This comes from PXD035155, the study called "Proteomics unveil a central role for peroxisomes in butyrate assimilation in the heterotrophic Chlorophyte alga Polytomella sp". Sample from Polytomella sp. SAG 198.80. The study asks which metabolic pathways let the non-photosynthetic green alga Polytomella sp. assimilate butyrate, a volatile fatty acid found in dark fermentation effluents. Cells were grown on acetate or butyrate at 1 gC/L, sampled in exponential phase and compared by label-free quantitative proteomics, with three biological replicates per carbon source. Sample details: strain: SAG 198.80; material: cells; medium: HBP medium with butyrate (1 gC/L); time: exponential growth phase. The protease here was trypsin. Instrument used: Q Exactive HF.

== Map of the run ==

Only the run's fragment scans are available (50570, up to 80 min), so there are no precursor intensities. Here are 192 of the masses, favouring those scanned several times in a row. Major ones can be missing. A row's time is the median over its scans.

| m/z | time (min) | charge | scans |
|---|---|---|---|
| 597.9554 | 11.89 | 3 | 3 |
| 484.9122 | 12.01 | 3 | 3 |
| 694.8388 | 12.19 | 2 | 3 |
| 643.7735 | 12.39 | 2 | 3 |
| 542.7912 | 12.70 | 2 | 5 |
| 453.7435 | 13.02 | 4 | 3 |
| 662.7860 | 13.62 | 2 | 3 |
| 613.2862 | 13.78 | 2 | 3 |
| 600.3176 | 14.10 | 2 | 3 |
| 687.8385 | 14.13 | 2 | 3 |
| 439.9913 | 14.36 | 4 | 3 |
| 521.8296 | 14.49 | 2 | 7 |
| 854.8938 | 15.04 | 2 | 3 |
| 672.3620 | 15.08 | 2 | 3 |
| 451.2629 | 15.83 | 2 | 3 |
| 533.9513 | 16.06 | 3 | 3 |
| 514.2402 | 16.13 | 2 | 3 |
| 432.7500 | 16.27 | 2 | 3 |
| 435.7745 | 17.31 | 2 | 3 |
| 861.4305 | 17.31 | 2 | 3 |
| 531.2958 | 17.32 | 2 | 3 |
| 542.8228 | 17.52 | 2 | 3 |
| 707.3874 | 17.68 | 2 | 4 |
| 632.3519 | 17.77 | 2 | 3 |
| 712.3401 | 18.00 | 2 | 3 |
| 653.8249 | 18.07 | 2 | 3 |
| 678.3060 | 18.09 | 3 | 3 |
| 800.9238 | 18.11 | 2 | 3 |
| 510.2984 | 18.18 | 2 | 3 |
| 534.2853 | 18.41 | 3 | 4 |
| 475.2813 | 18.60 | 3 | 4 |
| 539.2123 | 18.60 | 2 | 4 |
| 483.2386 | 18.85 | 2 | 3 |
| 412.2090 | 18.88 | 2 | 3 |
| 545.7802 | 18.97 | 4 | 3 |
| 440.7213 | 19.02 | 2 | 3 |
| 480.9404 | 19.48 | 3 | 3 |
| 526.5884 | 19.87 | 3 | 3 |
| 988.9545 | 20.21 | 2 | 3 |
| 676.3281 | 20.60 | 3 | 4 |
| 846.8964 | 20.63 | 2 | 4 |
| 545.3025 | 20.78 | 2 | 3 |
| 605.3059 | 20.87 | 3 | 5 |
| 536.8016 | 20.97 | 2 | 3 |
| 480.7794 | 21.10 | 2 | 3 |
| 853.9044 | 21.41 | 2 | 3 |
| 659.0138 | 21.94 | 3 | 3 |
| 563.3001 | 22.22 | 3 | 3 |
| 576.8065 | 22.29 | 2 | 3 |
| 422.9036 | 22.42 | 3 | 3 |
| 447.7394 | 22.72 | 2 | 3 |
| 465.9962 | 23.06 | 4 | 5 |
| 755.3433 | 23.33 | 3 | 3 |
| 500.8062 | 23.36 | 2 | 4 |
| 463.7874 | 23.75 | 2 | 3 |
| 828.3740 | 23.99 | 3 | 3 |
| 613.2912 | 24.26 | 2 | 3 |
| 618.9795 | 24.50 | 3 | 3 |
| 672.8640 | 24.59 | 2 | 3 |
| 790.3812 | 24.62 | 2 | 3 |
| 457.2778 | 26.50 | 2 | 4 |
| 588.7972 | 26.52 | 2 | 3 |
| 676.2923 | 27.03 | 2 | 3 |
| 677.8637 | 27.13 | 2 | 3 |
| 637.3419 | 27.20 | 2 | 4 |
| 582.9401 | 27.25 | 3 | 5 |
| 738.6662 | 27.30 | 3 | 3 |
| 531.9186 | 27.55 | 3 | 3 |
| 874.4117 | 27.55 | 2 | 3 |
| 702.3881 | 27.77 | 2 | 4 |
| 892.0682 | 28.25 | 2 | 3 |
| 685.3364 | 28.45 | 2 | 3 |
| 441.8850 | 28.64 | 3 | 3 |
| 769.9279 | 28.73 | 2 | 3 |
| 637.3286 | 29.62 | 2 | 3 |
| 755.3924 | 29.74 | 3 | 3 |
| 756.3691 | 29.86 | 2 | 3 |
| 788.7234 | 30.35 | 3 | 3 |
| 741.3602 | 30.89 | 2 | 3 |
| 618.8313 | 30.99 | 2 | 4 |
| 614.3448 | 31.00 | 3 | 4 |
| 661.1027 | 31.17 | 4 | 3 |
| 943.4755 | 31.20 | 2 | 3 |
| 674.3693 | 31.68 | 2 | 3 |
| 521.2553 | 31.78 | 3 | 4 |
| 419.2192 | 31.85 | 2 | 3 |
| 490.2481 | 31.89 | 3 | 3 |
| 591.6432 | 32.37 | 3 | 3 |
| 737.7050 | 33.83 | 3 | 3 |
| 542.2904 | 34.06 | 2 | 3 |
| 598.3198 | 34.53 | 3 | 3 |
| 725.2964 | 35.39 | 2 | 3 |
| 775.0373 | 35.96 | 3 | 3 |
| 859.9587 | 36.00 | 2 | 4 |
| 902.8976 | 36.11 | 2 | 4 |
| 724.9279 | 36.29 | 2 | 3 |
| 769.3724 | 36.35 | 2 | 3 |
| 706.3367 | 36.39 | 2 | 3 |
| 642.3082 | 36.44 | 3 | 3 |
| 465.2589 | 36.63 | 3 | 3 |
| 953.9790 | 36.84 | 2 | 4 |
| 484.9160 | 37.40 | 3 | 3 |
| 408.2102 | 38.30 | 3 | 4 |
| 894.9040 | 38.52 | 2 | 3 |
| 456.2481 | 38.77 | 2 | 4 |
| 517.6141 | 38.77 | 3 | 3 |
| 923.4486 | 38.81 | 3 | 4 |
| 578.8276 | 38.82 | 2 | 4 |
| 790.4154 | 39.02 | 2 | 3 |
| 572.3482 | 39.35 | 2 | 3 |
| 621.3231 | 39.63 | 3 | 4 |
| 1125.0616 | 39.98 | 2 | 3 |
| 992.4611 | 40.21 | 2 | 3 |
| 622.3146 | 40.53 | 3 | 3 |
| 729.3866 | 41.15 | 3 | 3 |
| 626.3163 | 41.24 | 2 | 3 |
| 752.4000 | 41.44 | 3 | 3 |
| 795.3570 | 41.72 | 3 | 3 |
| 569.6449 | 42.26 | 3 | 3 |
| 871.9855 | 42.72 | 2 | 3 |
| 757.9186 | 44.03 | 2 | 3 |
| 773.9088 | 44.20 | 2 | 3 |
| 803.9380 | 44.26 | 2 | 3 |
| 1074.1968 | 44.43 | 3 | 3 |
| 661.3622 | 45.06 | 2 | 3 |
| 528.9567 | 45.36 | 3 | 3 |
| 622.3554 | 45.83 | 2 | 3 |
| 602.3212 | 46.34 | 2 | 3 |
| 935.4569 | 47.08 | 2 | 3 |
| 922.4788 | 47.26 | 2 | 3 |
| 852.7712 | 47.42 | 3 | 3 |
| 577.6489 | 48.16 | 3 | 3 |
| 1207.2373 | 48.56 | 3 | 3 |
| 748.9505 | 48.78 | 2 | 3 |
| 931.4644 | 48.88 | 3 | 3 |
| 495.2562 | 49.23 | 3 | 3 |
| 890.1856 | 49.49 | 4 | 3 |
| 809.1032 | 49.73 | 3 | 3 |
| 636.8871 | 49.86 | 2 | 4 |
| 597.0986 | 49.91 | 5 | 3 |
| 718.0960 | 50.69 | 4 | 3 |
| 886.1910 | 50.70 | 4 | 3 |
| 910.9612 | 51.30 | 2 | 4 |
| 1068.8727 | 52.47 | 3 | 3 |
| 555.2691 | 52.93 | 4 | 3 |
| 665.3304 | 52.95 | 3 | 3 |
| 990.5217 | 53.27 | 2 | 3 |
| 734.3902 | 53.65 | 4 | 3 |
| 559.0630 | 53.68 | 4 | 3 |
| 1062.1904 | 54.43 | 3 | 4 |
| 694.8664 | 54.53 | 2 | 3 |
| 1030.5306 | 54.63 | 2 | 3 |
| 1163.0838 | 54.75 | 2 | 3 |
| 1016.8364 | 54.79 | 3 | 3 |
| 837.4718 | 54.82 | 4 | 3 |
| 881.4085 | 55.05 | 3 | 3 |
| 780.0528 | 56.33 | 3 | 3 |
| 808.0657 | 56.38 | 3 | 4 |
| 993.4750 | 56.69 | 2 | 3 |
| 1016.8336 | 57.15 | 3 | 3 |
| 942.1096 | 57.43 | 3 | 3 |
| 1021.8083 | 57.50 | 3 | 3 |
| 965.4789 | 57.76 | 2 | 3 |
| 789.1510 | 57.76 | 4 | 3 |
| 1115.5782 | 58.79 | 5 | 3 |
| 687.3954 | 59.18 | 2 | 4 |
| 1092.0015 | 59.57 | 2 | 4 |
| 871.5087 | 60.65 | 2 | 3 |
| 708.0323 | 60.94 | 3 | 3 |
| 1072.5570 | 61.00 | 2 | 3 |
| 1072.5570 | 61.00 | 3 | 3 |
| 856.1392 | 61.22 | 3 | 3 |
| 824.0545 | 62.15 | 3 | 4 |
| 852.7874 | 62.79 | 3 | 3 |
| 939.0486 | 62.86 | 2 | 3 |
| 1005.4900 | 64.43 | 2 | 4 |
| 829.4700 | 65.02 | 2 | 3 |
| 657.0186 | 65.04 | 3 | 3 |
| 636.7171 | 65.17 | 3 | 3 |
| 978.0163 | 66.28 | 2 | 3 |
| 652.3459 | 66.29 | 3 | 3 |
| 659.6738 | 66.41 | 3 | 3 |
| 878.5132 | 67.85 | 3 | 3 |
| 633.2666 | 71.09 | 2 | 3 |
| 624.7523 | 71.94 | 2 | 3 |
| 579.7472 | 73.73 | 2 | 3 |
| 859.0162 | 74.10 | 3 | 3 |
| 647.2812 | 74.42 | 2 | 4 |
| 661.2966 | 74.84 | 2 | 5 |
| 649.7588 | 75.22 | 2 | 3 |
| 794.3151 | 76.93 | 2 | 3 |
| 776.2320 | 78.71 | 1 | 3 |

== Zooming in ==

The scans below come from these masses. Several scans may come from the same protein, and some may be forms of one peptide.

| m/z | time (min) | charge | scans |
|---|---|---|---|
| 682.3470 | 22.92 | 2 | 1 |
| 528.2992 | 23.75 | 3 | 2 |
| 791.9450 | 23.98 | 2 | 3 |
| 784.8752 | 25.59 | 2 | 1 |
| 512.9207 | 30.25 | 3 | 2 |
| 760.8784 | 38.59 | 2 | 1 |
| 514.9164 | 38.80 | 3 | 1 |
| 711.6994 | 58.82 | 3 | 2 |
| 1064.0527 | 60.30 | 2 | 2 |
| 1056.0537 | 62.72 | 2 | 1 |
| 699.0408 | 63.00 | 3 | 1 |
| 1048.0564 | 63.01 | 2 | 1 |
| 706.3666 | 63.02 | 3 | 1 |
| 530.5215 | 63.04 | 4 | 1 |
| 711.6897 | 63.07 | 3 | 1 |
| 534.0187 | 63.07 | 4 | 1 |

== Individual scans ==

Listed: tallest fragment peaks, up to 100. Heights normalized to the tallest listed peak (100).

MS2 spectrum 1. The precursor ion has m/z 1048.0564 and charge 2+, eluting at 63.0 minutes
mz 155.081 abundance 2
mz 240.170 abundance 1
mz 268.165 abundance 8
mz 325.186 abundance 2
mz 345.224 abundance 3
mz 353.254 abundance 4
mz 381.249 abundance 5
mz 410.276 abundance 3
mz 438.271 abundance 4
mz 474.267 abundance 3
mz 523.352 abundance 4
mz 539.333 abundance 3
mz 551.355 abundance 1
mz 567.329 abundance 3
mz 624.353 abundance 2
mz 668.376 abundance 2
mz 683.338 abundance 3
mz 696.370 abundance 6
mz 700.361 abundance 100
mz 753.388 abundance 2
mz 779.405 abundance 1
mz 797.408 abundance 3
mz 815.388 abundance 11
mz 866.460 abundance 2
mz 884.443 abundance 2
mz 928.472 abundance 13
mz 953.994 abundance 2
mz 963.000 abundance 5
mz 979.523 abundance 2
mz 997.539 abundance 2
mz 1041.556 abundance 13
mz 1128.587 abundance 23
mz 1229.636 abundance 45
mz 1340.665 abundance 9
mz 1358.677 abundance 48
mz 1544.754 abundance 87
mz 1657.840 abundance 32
Top hit: GIPGLLWETSLLDPEEGIR, probability 0.99
From: Citrate synthase (PPAR00522_LOCUS15355, A0A6U0X887, Polytomella parva)
Fragment annotation: internal PG = 155.081; a3 = 240.170; b3 = 268.165; b4 = 325.186; y3 = 345.224; internal IPGL = 381.249; a5 = 410.276; b5 = 438.271; y4 = 474.267; b6 = 551.355; internal PGLLW = 567.329; y6-NH3 = 683.338; internal PGLLWE = 696.370; y6 = 700.361; y7 = 815.388; y8 = 928.472; y17-H2O^2 = 953.994; y17^2 = 963.000; y9 = 1041.556; y10 = 1128.587; y11 = 1229.636; y12-H2O = 1340.665; y12 = 1358.677; y13 = 1544.754; y14 = 1657.840

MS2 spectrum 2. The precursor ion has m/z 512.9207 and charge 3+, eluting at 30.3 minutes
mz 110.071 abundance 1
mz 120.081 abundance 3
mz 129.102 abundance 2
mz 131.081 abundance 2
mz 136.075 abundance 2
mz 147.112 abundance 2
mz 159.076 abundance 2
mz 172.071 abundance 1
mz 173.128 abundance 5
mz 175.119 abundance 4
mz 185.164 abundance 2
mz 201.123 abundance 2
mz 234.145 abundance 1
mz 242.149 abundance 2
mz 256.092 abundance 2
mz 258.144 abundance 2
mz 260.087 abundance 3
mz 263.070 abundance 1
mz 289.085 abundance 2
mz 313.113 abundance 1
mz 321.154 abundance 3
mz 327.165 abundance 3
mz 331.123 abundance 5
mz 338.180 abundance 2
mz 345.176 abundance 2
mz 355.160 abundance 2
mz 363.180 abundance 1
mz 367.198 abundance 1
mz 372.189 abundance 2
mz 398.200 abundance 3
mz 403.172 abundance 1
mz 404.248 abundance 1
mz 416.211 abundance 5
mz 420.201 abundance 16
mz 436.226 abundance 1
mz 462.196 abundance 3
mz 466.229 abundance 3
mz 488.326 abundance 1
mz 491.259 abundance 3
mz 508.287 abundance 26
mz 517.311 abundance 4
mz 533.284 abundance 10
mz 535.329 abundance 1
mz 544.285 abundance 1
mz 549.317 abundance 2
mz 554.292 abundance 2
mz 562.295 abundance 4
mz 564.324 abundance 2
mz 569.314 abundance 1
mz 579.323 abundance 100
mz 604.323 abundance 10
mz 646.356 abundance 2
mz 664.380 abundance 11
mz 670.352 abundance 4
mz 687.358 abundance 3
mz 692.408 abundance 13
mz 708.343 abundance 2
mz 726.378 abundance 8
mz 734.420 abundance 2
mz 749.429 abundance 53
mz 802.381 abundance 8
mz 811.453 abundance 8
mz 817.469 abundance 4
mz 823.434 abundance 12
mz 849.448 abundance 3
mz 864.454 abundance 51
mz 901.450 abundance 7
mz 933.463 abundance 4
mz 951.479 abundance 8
Top hit: SLGNVTVDM(+15.99)AIGGMR, probability 0.90
From: Citrate synthase (PPAR00522_LOCUS15355, A0A6U0X887, Polytomella parva)
Fragment annotation: a2 = 173.128; y1 = 175.119; b2 = 201.123; b3 = 258.144; b4-NH3 = 355.160; y3 = 363.180; b4 = 372.189; y4-NH3 = 403.172; y4 = 420.201; y5 = 533.284; b6-H2O = 554.292; y6 = 604.323; y7-CH4SO = 687.358; y8-CH4SO = 802.381; y9-CH4SO = 901.450

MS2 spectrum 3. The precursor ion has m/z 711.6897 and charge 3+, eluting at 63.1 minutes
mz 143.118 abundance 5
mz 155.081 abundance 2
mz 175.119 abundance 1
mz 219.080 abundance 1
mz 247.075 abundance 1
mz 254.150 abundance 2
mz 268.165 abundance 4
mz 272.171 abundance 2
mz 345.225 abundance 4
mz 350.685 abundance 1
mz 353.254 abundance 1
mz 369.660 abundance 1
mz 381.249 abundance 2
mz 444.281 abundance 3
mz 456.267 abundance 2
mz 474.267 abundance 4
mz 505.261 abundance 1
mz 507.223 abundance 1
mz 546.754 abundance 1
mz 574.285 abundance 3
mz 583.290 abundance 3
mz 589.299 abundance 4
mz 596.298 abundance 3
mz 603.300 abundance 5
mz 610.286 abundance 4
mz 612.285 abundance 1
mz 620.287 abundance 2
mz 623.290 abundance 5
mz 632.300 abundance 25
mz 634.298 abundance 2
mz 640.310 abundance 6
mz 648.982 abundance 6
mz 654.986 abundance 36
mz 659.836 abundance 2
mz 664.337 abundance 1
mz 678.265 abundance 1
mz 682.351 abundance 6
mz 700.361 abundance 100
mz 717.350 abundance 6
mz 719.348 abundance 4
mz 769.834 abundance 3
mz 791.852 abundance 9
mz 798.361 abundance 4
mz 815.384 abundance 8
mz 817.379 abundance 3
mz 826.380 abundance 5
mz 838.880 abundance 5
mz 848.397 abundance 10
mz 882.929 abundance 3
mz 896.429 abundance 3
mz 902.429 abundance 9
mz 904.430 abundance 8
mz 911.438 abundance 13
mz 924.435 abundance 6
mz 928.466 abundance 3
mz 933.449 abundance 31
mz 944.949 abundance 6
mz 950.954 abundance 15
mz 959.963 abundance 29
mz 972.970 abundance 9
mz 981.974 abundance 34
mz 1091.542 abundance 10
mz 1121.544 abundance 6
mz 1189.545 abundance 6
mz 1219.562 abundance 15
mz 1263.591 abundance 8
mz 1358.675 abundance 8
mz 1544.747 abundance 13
Top hit: unassigned

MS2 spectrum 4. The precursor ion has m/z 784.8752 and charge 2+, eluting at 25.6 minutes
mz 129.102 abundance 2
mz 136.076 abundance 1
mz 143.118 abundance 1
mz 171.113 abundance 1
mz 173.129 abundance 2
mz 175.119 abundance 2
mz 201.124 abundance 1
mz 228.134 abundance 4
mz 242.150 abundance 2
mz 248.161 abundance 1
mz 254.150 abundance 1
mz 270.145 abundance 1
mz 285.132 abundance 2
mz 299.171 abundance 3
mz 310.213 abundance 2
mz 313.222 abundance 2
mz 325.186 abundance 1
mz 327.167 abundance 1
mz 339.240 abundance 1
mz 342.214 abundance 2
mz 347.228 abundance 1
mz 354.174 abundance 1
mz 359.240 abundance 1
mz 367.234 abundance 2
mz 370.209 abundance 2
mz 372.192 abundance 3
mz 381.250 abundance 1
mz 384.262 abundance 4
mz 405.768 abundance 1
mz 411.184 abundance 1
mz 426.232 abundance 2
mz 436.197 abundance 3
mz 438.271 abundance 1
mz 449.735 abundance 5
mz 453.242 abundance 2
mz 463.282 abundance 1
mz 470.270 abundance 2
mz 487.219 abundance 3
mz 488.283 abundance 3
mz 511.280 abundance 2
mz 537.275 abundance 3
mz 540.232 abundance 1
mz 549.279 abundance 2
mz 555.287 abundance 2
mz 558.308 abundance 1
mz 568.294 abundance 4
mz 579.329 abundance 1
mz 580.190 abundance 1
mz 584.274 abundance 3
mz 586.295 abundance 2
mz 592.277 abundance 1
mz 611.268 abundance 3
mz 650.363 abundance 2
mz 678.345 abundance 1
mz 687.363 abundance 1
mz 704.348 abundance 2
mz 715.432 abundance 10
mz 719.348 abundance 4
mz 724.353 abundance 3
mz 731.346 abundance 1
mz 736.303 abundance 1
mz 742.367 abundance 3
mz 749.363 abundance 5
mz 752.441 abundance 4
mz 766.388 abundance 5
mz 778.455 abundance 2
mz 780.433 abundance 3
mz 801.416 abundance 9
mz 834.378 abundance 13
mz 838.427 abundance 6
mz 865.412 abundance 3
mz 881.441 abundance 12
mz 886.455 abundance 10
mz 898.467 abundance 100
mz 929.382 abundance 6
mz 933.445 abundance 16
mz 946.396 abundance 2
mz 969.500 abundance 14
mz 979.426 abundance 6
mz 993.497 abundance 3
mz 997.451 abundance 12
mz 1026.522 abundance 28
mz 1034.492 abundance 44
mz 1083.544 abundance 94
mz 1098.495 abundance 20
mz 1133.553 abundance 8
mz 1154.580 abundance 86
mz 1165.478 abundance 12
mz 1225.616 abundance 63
Top hit: SLGNVTVDM(+31.99)AIGGM(+15.99)R, probability 0.40; other, probability 0.60
From: Citrate synthase (PPAR00522_LOCUS15355, A0A6U0X887, Polytomella parva), if the peptide is right
Fragment annotation: a2 = 173.129; y1 = 175.119; b2 = 201.124; b4-H2O = 354.174; b4 = 372.192; y4 = 436.197; b5-H2O = 453.242; y5 = 549.279; y7-CH4SO = 719.348; y8-CH4SO = 834.378; y9-CH4SO = 933.445; y9-H2O = 979.426; y9 = 997.451; y10-CH4SO = 1034.492; y10 = 1098.495; b11 = 1133.553

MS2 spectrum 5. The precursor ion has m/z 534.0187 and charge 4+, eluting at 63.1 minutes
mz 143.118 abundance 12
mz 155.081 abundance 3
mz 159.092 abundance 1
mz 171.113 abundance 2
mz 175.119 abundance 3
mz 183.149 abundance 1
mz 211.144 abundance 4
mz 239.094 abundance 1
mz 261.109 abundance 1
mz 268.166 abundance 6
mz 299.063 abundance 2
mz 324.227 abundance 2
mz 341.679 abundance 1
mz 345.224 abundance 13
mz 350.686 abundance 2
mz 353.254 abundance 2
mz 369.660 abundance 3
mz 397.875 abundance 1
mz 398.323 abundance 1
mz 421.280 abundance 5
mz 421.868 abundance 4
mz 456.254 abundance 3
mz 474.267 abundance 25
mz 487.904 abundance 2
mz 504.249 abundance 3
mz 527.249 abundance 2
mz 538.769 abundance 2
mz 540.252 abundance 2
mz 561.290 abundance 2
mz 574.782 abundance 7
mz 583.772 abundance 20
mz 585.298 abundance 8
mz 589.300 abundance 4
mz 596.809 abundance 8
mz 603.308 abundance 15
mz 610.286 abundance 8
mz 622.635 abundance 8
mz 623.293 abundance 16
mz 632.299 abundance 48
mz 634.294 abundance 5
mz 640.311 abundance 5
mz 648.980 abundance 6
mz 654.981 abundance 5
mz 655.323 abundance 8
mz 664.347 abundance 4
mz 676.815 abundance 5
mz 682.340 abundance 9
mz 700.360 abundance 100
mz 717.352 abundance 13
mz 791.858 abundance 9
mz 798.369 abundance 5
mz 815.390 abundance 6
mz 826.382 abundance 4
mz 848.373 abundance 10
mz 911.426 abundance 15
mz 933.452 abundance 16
Relative to scan 1, the neutral mass is about 37.95 Da heavier. Recurring here: that scan's b3, y3, y4 and y6.
Top hit: GIPGLLWETSLLDPEEGIR with a calcium ion in place of two protons (+37.947 Da) (unlocalised), probability 0.90
From: Citrate synthase (PPAR00522_LOCUS15355, A0A6U0X887, Polytomella parva)
Fragment annotation: a2 = 143.118; internal PG = 155.081; imm W = 159.092; b2 = 171.113; y1 = 175.119; internal IP-CO = 183.149; internal IP = 211.144; b3 = 268.166; y6-H2O^2 = 341.679; y3 = 345.224; y6^2 = 350.686; y4-H2O = 456.254; y4 = 474.267; y9^2 = 540.252; y10^2 = 583.772; y5-H2O = 585.298; y5 = 603.308; y11^2 = 634.294; y6 = 700.360; y13^2 = 791.858; y16^2 = 933.452

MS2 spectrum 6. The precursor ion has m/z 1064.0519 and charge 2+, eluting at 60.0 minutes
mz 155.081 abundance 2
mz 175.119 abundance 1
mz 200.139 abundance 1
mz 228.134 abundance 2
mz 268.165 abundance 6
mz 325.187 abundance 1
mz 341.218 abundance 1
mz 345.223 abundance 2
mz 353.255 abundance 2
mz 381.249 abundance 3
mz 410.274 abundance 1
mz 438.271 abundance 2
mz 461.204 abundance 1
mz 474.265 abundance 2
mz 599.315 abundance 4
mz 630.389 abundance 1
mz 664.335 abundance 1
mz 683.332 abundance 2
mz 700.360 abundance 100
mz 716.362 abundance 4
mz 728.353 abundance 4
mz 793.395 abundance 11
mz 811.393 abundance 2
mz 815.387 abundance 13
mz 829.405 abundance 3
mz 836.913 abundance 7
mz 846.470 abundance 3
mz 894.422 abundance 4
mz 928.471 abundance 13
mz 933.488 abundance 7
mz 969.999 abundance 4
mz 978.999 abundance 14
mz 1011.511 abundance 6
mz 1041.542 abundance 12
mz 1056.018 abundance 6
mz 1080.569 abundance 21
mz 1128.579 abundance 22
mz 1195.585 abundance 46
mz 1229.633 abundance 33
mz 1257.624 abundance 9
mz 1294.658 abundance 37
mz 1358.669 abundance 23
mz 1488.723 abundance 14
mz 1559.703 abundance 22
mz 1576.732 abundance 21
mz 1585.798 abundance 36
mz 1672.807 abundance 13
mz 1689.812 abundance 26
Compared with scan 1, the neutral mass is about 31.99 Da heavier. The peaks in common include that scan's y4, y6, y7, y8, y9, y10, y11 and y12. Moved by the same mass, divided by the ion's charge: that scan's y13 to 1576.732, y14 to 1689.812, y17^2 to 978.999.
Top hit: GIPGLLW(+31.99)ETSLLDPEEGIR, probability 0.90
From: Citrate synthase (PPAR00522_LOCUS15355, A0A6U0X887, Polytomella parva)
Fragment annotation: internal PG = 155.081; y1 = 175.119; b3 = 268.165; b4 = 325.187; y3 = 345.223; internal IPGL = 381.249; a5 = 410.274; b5 = 438.271; internal LW(+31.99)E = 461.204; y4 = 474.265; internal PGLLW(+31.99) = 599.315; y6-NH3 = 683.332; y6 = 700.360; y7 = 815.387; y14-NH3^2 = 836.913; y8 = 928.471; y17-H2O^2 = 969.999; y17^2 = 978.999; y9 = 1041.542; y10 = 1128.579; y11 = 1229.633; y12 = 1358.669; y13-NH3 = 1559.703; y13 = 1576.732; y14-NH3 = 1672.807; y14 = 1689.812

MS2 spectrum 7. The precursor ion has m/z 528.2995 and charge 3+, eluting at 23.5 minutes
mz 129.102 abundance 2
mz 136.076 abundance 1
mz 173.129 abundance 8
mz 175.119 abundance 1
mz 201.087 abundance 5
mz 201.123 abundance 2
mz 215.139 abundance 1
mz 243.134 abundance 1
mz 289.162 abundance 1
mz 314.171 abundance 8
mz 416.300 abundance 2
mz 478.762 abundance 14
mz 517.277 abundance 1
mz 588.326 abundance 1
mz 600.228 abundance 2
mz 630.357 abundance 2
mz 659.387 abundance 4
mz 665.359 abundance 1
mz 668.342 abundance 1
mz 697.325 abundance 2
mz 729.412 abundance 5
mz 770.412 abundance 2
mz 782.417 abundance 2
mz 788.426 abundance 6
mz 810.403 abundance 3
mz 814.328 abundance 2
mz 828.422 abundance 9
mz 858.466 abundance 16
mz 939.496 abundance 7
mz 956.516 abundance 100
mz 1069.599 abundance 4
Top hit: TVAELIPAEQDRLK, probability 0.90
From: Citrate synthase (PPAR00522_LOCUS15355, A0A6U0X887, Polytomella parva)
Fragment annotation: y1-H2O = 129.102; a2 = 173.129; internal AE = 201.087; b2 = 201.123; internal EL-CO = 215.139; internal EL = 243.134; internal AEL = 314.171; y3 = 416.300; y8^2 = 478.762; y5 = 659.387; internal PAEQDR = 697.325; y6-H2O = 770.412; y6 = 788.426; y8-NH3 = 939.496; y8 = 956.516; y9 = 1069.599

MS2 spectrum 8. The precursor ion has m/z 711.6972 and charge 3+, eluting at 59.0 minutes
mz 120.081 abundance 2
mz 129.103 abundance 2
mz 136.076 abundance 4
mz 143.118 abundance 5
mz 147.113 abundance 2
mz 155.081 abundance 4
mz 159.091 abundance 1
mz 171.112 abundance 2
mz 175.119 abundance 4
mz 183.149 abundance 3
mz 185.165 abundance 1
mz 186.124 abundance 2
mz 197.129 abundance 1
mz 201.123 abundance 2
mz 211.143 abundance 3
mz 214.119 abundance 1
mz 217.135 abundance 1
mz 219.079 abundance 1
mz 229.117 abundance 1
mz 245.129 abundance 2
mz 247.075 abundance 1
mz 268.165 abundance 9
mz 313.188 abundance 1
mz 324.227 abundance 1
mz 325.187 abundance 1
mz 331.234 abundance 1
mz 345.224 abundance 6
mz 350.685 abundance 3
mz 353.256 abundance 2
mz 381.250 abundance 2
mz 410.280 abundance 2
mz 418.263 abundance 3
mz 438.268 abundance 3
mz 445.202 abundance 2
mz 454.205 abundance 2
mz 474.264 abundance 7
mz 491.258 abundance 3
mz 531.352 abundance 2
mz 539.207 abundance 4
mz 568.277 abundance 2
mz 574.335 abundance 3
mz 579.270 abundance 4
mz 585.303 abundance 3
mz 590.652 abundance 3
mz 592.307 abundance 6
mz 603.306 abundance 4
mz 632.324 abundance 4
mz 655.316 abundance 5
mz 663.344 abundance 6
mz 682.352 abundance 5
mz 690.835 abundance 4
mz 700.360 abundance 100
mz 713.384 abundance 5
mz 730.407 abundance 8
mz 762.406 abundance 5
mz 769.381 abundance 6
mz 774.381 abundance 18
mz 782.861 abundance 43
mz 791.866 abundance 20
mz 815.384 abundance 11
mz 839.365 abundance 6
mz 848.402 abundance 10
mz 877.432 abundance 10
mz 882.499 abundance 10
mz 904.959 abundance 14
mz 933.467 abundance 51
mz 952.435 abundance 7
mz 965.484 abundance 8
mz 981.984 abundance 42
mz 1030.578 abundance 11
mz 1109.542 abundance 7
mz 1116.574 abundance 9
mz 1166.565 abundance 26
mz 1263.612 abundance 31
Against scan 1, this peptide measures about 37.97 Da heavier. The peaks in common include scan 1's b3, b4, b5, y3, y4, y6 and y7. Shifted by that mass, divided by the ion's charge: scan 1's y17^2 to 981.984.
Top hit: GIPGLLWETSLLDPEEGIR + a potassium ion in place of a proton (+37.956 Da) (site open), probability 0.90
From: Citrate synthase (PPAR00522_LOCUS15355, A0A6U0X887, Polytomella parva)
Fragment annotation: a2 = 143.118; internal PG = 155.081; imm W = 159.091; b2 = 171.112; y1 = 175.119; internal IP-CO = 183.149; internal SL = 201.123; internal IP = 211.143; internal LD = 229.117; b3 = 268.165; b4 = 325.187; y3 = 345.224; y6^2 = 350.685; internal IPGL = 381.250; b5 = 438.268; y4 = 474.264; y5-H2O = 585.303; y5 = 603.306; y6-H2O = 682.352; y6 = 700.360; y13-H2O^2 = 782.861; y13^2 = 791.866; y7 = 815.384; y14^2 = 848.402; y15^2 = 904.959; y16^2 = 933.467; y17^2 = 981.984

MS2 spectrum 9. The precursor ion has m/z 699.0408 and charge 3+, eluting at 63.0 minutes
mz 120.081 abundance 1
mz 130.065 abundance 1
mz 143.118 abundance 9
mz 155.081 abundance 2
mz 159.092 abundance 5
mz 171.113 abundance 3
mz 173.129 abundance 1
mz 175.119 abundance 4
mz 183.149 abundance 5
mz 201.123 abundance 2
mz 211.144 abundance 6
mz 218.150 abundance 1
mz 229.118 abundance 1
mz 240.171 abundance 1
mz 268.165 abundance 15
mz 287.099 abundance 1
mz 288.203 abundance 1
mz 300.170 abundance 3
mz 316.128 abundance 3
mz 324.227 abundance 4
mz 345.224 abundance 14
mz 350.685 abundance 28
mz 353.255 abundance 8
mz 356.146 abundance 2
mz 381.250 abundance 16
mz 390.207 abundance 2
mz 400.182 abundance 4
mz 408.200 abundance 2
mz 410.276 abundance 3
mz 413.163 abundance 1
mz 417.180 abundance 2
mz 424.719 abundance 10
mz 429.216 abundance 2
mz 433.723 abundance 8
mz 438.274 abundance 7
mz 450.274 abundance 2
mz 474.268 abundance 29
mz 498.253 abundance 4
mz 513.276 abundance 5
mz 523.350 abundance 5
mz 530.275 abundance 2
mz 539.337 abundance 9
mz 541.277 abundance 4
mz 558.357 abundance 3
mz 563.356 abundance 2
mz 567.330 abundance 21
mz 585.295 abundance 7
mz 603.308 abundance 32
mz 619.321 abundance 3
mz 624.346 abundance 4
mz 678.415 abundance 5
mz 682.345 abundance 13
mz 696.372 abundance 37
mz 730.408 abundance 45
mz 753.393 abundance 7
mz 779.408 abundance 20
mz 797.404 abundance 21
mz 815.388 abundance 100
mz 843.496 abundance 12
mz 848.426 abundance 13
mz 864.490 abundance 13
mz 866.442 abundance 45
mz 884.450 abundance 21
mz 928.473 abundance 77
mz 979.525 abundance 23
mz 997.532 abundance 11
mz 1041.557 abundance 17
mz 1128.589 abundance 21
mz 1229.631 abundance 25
The same neutral mass as scan 1, in a different charge state and at about the same time. Recurring here: that scan's b5, y3, y4, y7, y8, y9, y10 and y11.
Top hit: GIPGLLWETSLLDPEEGIR, probability 0.98
From: Citrate synthase (PPAR00522_LOCUS15355, A0A6U0X887, Polytomella parva)
Fragment annotation: a2 = 143.118; internal PG = 155.081; imm W = 159.092; b2 = 171.113; internal SL-CO = 173.129; y1 = 175.119; internal IP-CO = 183.149; internal SL = 201.123; internal IP = 211.144; internal LD = 229.118; a3 = 240.171; b3 = 268.165; y2 = 288.203; internal LW = 300.170; internal WE = 316.128; y3 = 345.224; y6^2 = 350.685; internal PEE = 356.146; internal IPGL = 381.250; y7^2 = 408.200; a5 = 410.276; internal WET = 417.180; internal LWE = 429.216; b5 = 438.274; y4 = 474.268; internal PGLLW = 567.330; y5-H2O = 585.295; y5 = 603.308; y6-H2O = 682.345; internal PGLLWE = 696.372; y7 = 815.388; y8 = 928.473; y9 = 1041.557; y10 = 1128.589; y11 = 1229.631

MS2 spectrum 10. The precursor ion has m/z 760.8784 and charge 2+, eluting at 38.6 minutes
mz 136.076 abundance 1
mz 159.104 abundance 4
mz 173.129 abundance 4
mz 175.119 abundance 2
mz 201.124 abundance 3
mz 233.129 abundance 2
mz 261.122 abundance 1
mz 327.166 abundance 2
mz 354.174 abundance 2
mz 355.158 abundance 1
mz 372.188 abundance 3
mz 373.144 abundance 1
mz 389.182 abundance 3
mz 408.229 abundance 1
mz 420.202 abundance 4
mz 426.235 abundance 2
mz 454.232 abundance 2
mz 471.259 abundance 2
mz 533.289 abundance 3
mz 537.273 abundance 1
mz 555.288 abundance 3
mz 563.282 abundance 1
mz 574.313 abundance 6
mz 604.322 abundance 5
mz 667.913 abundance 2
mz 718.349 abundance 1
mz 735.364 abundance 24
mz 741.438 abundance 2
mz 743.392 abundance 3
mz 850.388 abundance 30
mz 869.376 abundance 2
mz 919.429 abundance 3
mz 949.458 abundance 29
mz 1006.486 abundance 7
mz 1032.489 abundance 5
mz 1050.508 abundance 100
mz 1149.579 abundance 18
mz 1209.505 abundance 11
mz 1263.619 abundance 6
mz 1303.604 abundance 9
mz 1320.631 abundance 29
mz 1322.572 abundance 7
Relative to scan 2, this peptide measures about 16.00 Da lighter. Recurring here: scan 2's b2, b4, y1, y4, y5 and y6.
Top hit: SLGNVTVDMAIGGMR, probability 0.99
From: Citrate synthase (PPAR00522_LOCUS15355, A0A6U0X887, Polytomella parva)
Fragment annotation: a2 = 173.129; y1 = 175.119; b2 = 201.124; b4-H2O = 354.174; b4-NH3 = 355.158; b4 = 372.188; y4 = 420.202; b5-NH3 = 454.232; b5 = 471.259; y5 = 533.289; y6 = 604.322; y7 = 735.364; y8 = 850.388; y9 = 949.458; y10-H2O = 1032.489; y10 = 1050.508; y11 = 1149.579; y12 = 1263.619; y13-NH3 = 1303.604; y13 = 1320.631

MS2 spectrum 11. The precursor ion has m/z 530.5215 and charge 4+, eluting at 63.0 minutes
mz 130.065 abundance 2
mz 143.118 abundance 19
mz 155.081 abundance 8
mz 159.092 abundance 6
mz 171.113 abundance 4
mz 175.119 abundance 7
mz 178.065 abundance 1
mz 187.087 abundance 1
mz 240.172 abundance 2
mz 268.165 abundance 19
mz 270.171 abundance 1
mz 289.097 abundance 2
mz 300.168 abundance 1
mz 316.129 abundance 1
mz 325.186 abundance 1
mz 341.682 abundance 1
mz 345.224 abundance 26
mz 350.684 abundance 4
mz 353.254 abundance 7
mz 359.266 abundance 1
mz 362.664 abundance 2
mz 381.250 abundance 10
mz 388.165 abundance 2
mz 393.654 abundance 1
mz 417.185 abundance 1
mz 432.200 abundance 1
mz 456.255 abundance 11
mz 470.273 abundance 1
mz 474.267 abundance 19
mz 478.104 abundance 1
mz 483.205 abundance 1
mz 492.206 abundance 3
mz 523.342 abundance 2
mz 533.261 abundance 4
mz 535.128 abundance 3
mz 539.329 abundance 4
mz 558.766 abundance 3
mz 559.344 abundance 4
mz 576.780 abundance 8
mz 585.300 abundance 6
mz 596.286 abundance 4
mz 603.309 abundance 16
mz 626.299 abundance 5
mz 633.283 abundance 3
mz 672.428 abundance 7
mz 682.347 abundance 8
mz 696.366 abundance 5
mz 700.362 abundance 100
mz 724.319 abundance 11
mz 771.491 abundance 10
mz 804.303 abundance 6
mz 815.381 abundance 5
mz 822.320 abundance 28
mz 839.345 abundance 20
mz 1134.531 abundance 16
Relative to scan 9, this peptide measures about 23.96 Da heavier. The peaks in common include scan 9's b2, b3, y1, y3, y4, y5 and y6^2. Shifted by that mass: that scan's y7 to 839.345.
Top hit: GIPGLLWETSLLDPEEGIR with an aluminium ion in place of three protons (+23.958 Da) (unlocalised), probability 0.90
From: Citrate synthase (PPAR00522_LOCUS15355, A0A6U0X887, Polytomella parva)
Fragment annotation: a2 = 143.118; internal PG = 155.081; imm W = 159.092; b2 = 171.113; y1 = 175.119; a3 = 240.172; b3 = 268.165; internal LW = 300.168; internal WE = 316.129; b4 = 325.186; y6-H2O^2 = 341.682; y3 = 345.224; y6^2 = 350.684; internal IPGL = 381.250; y4-H2O = 456.255; internal GLLW = 470.273; y4 = 474.267; y9^2 = 533.261; y10^2 = 576.780; y5-H2O = 585.300; y5 = 603.309; y6-H2O = 682.347; internal PGLLWE = 696.366; y6 = 700.362; y7-NH3 = 822.320; y7 = 839.345; y10-H2O = 1134.531

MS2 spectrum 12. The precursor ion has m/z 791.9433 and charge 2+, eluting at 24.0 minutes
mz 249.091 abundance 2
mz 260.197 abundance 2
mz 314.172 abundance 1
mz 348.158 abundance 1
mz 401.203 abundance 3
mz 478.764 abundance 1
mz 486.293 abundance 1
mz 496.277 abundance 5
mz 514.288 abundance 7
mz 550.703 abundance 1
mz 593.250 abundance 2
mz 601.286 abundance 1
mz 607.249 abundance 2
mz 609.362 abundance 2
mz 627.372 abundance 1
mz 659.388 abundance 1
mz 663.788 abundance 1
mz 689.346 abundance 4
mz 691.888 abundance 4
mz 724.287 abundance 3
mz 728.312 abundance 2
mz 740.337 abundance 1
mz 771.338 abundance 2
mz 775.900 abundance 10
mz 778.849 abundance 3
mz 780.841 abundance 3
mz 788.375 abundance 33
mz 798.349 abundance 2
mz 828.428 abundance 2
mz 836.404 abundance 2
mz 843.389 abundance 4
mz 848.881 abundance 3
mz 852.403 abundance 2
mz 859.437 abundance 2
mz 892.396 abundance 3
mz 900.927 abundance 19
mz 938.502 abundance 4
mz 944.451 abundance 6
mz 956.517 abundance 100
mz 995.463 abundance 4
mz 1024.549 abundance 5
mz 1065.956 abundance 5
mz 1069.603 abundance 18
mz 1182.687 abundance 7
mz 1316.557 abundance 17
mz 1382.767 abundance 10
Same neutral mass as scan 7, at another charge. The peaks in common include scan 7's y5, y8, y8^2 and y9.
Top hit: TVAELIPAEQDRLK, probability 0.90
From: Citrate synthase (PPAR00522_LOCUS15355, A0A6U0X887, Polytomella parva)
Fragment annotation: y2 = 260.197; internal AEL = 314.172; b4 = 401.203; y8^2 = 478.764; a5 = 486.293; b5-H2O = 496.277; b5 = 514.288; b6-H2O = 609.362; b6 = 627.372; y5 = 659.388; y12^2 = 691.888; y8-H2O = 938.502; y8 = 956.517; y9 = 1069.603; y10 = 1182.687; y12 = 1382.767

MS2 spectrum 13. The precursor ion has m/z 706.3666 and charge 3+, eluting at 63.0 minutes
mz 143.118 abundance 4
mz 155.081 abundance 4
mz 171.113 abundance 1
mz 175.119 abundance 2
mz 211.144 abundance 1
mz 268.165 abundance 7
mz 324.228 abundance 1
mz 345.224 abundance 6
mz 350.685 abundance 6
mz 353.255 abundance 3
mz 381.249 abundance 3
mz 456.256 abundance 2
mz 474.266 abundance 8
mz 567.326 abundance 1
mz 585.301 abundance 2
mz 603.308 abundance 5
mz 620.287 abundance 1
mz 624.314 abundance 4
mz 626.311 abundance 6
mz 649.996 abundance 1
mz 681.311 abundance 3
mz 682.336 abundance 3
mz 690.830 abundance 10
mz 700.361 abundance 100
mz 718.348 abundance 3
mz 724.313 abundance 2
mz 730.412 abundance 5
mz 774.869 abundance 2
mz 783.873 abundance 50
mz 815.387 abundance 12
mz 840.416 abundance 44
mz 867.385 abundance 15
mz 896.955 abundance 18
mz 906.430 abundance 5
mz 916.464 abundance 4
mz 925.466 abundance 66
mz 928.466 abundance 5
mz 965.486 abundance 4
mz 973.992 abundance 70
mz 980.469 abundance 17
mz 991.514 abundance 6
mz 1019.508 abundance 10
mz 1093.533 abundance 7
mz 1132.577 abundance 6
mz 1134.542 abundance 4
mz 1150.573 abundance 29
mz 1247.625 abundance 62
Top hit: not identified

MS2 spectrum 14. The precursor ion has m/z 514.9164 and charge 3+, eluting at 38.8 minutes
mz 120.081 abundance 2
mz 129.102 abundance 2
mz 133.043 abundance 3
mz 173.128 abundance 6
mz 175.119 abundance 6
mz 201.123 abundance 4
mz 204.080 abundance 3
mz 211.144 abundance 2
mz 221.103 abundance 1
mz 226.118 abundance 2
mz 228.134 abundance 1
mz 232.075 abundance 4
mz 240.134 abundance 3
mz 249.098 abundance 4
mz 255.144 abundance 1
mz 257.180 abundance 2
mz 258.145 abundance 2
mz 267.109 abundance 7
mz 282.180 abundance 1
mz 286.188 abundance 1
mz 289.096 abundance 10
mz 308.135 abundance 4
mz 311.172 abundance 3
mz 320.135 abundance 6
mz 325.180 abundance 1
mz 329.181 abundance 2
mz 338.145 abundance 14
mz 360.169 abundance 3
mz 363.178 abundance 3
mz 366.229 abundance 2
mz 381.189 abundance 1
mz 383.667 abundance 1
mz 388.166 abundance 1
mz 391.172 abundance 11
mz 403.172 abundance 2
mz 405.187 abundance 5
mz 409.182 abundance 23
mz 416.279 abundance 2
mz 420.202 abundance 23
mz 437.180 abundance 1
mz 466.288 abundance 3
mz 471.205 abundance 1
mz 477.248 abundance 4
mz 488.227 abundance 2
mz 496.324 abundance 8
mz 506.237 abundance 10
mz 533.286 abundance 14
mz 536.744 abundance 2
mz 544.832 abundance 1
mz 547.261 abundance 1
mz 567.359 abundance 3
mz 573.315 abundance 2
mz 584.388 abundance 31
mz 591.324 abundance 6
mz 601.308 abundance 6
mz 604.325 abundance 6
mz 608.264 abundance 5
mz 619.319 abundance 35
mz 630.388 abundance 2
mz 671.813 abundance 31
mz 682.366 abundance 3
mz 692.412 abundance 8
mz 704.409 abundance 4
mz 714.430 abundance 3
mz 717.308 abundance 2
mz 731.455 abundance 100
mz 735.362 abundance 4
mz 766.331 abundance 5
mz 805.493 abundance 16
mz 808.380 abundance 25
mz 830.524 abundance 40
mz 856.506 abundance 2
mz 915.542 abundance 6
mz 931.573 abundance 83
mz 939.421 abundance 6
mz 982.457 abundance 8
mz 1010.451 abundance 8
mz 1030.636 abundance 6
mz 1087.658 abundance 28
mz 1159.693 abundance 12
Against scan 10, this peptide measures about 21.99 Da heavier. Recurring here: scan 10's b2, y1, y4, y5, y6 and y7.
Top hit: SLGNVTVDMAIGGMR and a sodium ion in place of a proton (+21.982 Da), position not fixed by the fragments, probability 0.90
From: Citrate synthase (PPAR00522_LOCUS15355, A0A6U0X887, Polytomella parva)
Fragment annotation: a2 = 173.128; y1 = 175.119; b2 = 201.123; internal IGG = 228.134; b3-H2O = 240.134; b3 = 258.145; y3 = 363.178; y4-NH3 = 403.172; y4 = 420.202; y5 = 533.286; y10^2 = 536.744; y6 = 604.325; y13^2 = 671.813; y7 = 735.362; b8 = 808.380; b9 = 939.421; a10 = 982.457; b10 = 1010.451

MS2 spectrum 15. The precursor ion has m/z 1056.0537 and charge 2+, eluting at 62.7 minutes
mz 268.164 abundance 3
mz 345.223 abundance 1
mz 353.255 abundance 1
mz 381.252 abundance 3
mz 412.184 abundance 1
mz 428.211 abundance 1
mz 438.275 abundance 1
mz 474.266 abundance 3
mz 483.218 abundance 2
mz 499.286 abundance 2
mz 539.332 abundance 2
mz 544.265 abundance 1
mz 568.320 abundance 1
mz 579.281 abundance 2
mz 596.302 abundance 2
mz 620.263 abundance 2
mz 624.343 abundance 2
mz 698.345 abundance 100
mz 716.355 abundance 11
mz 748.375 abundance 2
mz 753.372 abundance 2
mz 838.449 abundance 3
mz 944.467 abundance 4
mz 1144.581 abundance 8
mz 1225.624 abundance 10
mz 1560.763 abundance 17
Top hit: GIPGLLWETSLLDP(+15.99)EEGIR, probability 0.40; other, probability 0.60
From: Citrate synthase (PPAR00522_LOCUS15355, A0A6U0X887, Polytomella parva), if the peptide is right
Fragment annotation: b3 = 268.164; y3 = 345.223; internal IPGL = 381.252; b5 = 438.275; y4 = 474.266; y6-H2O = 698.345; y6 = 716.355; y8 = 944.467; y10 = 1144.581; y13 = 1560.763

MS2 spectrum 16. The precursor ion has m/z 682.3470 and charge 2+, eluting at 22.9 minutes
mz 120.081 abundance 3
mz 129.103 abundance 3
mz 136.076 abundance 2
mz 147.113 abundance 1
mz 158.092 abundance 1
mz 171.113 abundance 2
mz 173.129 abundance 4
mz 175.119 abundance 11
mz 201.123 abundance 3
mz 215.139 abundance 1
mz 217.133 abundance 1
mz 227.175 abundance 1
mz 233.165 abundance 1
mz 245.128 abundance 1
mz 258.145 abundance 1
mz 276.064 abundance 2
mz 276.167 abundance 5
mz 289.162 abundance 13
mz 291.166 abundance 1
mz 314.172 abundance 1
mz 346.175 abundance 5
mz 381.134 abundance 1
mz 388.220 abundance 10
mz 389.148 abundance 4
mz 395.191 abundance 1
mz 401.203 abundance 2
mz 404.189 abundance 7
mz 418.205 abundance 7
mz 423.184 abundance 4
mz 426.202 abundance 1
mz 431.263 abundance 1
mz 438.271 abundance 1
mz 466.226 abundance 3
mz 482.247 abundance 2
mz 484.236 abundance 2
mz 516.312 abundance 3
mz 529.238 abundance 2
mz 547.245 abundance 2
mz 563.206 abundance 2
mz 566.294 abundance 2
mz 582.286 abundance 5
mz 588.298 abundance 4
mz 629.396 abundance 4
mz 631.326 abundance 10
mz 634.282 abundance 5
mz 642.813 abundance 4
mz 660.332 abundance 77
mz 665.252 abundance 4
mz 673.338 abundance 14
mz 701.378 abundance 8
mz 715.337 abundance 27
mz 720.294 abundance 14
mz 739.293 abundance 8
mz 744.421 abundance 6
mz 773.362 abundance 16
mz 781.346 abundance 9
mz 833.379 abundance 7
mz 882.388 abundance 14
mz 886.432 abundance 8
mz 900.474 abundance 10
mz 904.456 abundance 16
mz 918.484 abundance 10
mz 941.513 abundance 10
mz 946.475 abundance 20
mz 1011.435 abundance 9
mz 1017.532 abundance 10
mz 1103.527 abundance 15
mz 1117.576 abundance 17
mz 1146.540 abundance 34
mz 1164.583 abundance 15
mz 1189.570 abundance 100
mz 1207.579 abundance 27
Top hit: TVAELIPAEQDR plus a sodium ion in place of a proton (+21.982 Da), site not determined, probability 0.90
From: Citrate synthase (PPAR00522_LOCUS15355, A0A6U0X887, Polytomella parva)
Fragment annotation: y1-NH3 = 158.092; a2 = 173.129; y1 = 175.119; b2 = 201.123; a4 = 395.191; y3 = 418.205; b4 = 423.184; y4-H2O = 529.238; y4 = 547.245; y10^2 = 582.286; parent-H2O^2 = 673.338; y6 = 715.337; y8 = 941.513; y10-NH3 = 1146.540; b11 = 1189.570

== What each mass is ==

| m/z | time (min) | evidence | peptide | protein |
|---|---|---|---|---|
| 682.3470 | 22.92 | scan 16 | TVAELIPAEQDR plus a sodium ion in place of a proton (+21.982 Da), site not determined | Citrate synthase (A0A6U0X887) |
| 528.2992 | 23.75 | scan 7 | TVAELIPAEQDRLK | Citrate synthase (A0A6U0X887) |
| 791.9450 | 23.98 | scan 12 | TVAELIPAEQDRLK | Citrate synthase (A0A6U0X887) |
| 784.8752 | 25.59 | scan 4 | SLGNVTVDM(+31.99)AIGGM(+15.99)R (only a guess) | Citrate synthase (A0A6U0X887), if the peptide is right |
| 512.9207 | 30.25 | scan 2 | SLGNVTVDM(+15.99)AIGGMR | Citrate synthase (A0A6U0X887) |
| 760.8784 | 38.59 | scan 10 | SLGNVTVDMAIGGMR | Citrate synthase (A0A6U0X887) |
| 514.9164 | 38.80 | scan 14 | SLGNVTVDMAIGGMR with a sodium ion in place of a proton (+21.982 Da); the site is not settled | Citrate synthase (A0A6U0X887) |
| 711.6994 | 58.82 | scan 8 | GIPGLLWETSLLDPEEGIR with a potassium ion in place of a proton (+37.956 Da); the site is not settled | Citrate synthase (A0A6U0X887) |
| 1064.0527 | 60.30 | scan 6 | GIPGLLW(+31.99)ETSLLDPEEGIR | Citrate synthase (A0A6U0X887) |
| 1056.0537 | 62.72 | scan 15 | GIPGLLWETSLLDP(+15.99)EEGIR (only a guess) | Citrate synthase (A0A6U0X887), if the peptide is right |
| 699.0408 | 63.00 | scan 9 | GIPGLLWETSLLDPEEGIR | Citrate synthase (A0A6U0X887) |
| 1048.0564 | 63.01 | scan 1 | GIPGLLWETSLLDPEEGIR | Citrate synthase (A0A6U0X887) |
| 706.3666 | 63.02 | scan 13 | no label | - |
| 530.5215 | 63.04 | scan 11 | GIPGLLWETSLLDPEEGIR + an aluminium ion in place of three protons (+23.958 Da) (site open) | Citrate synthase (A0A6U0X887) |
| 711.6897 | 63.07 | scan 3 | no label | - |
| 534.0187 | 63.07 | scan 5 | GIPGLLWETSLLDPEEGIR + a calcium ion in place of two protons (+37.947 Da) (site open) | Citrate synthase (A0A6U0X887) |

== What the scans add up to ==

- Scans 1, 2, 5, 6, 7, 8, 9, 10, 11, 12, 14 and 16: 4 peptides of Citrate synthase (PPAR00522_LOCUS15355, A0A6U0X887, Polytomella parva). These scans cover residues 38-51 and 61-94 of its 463 residues. Scans 4 and 15 may belong here too.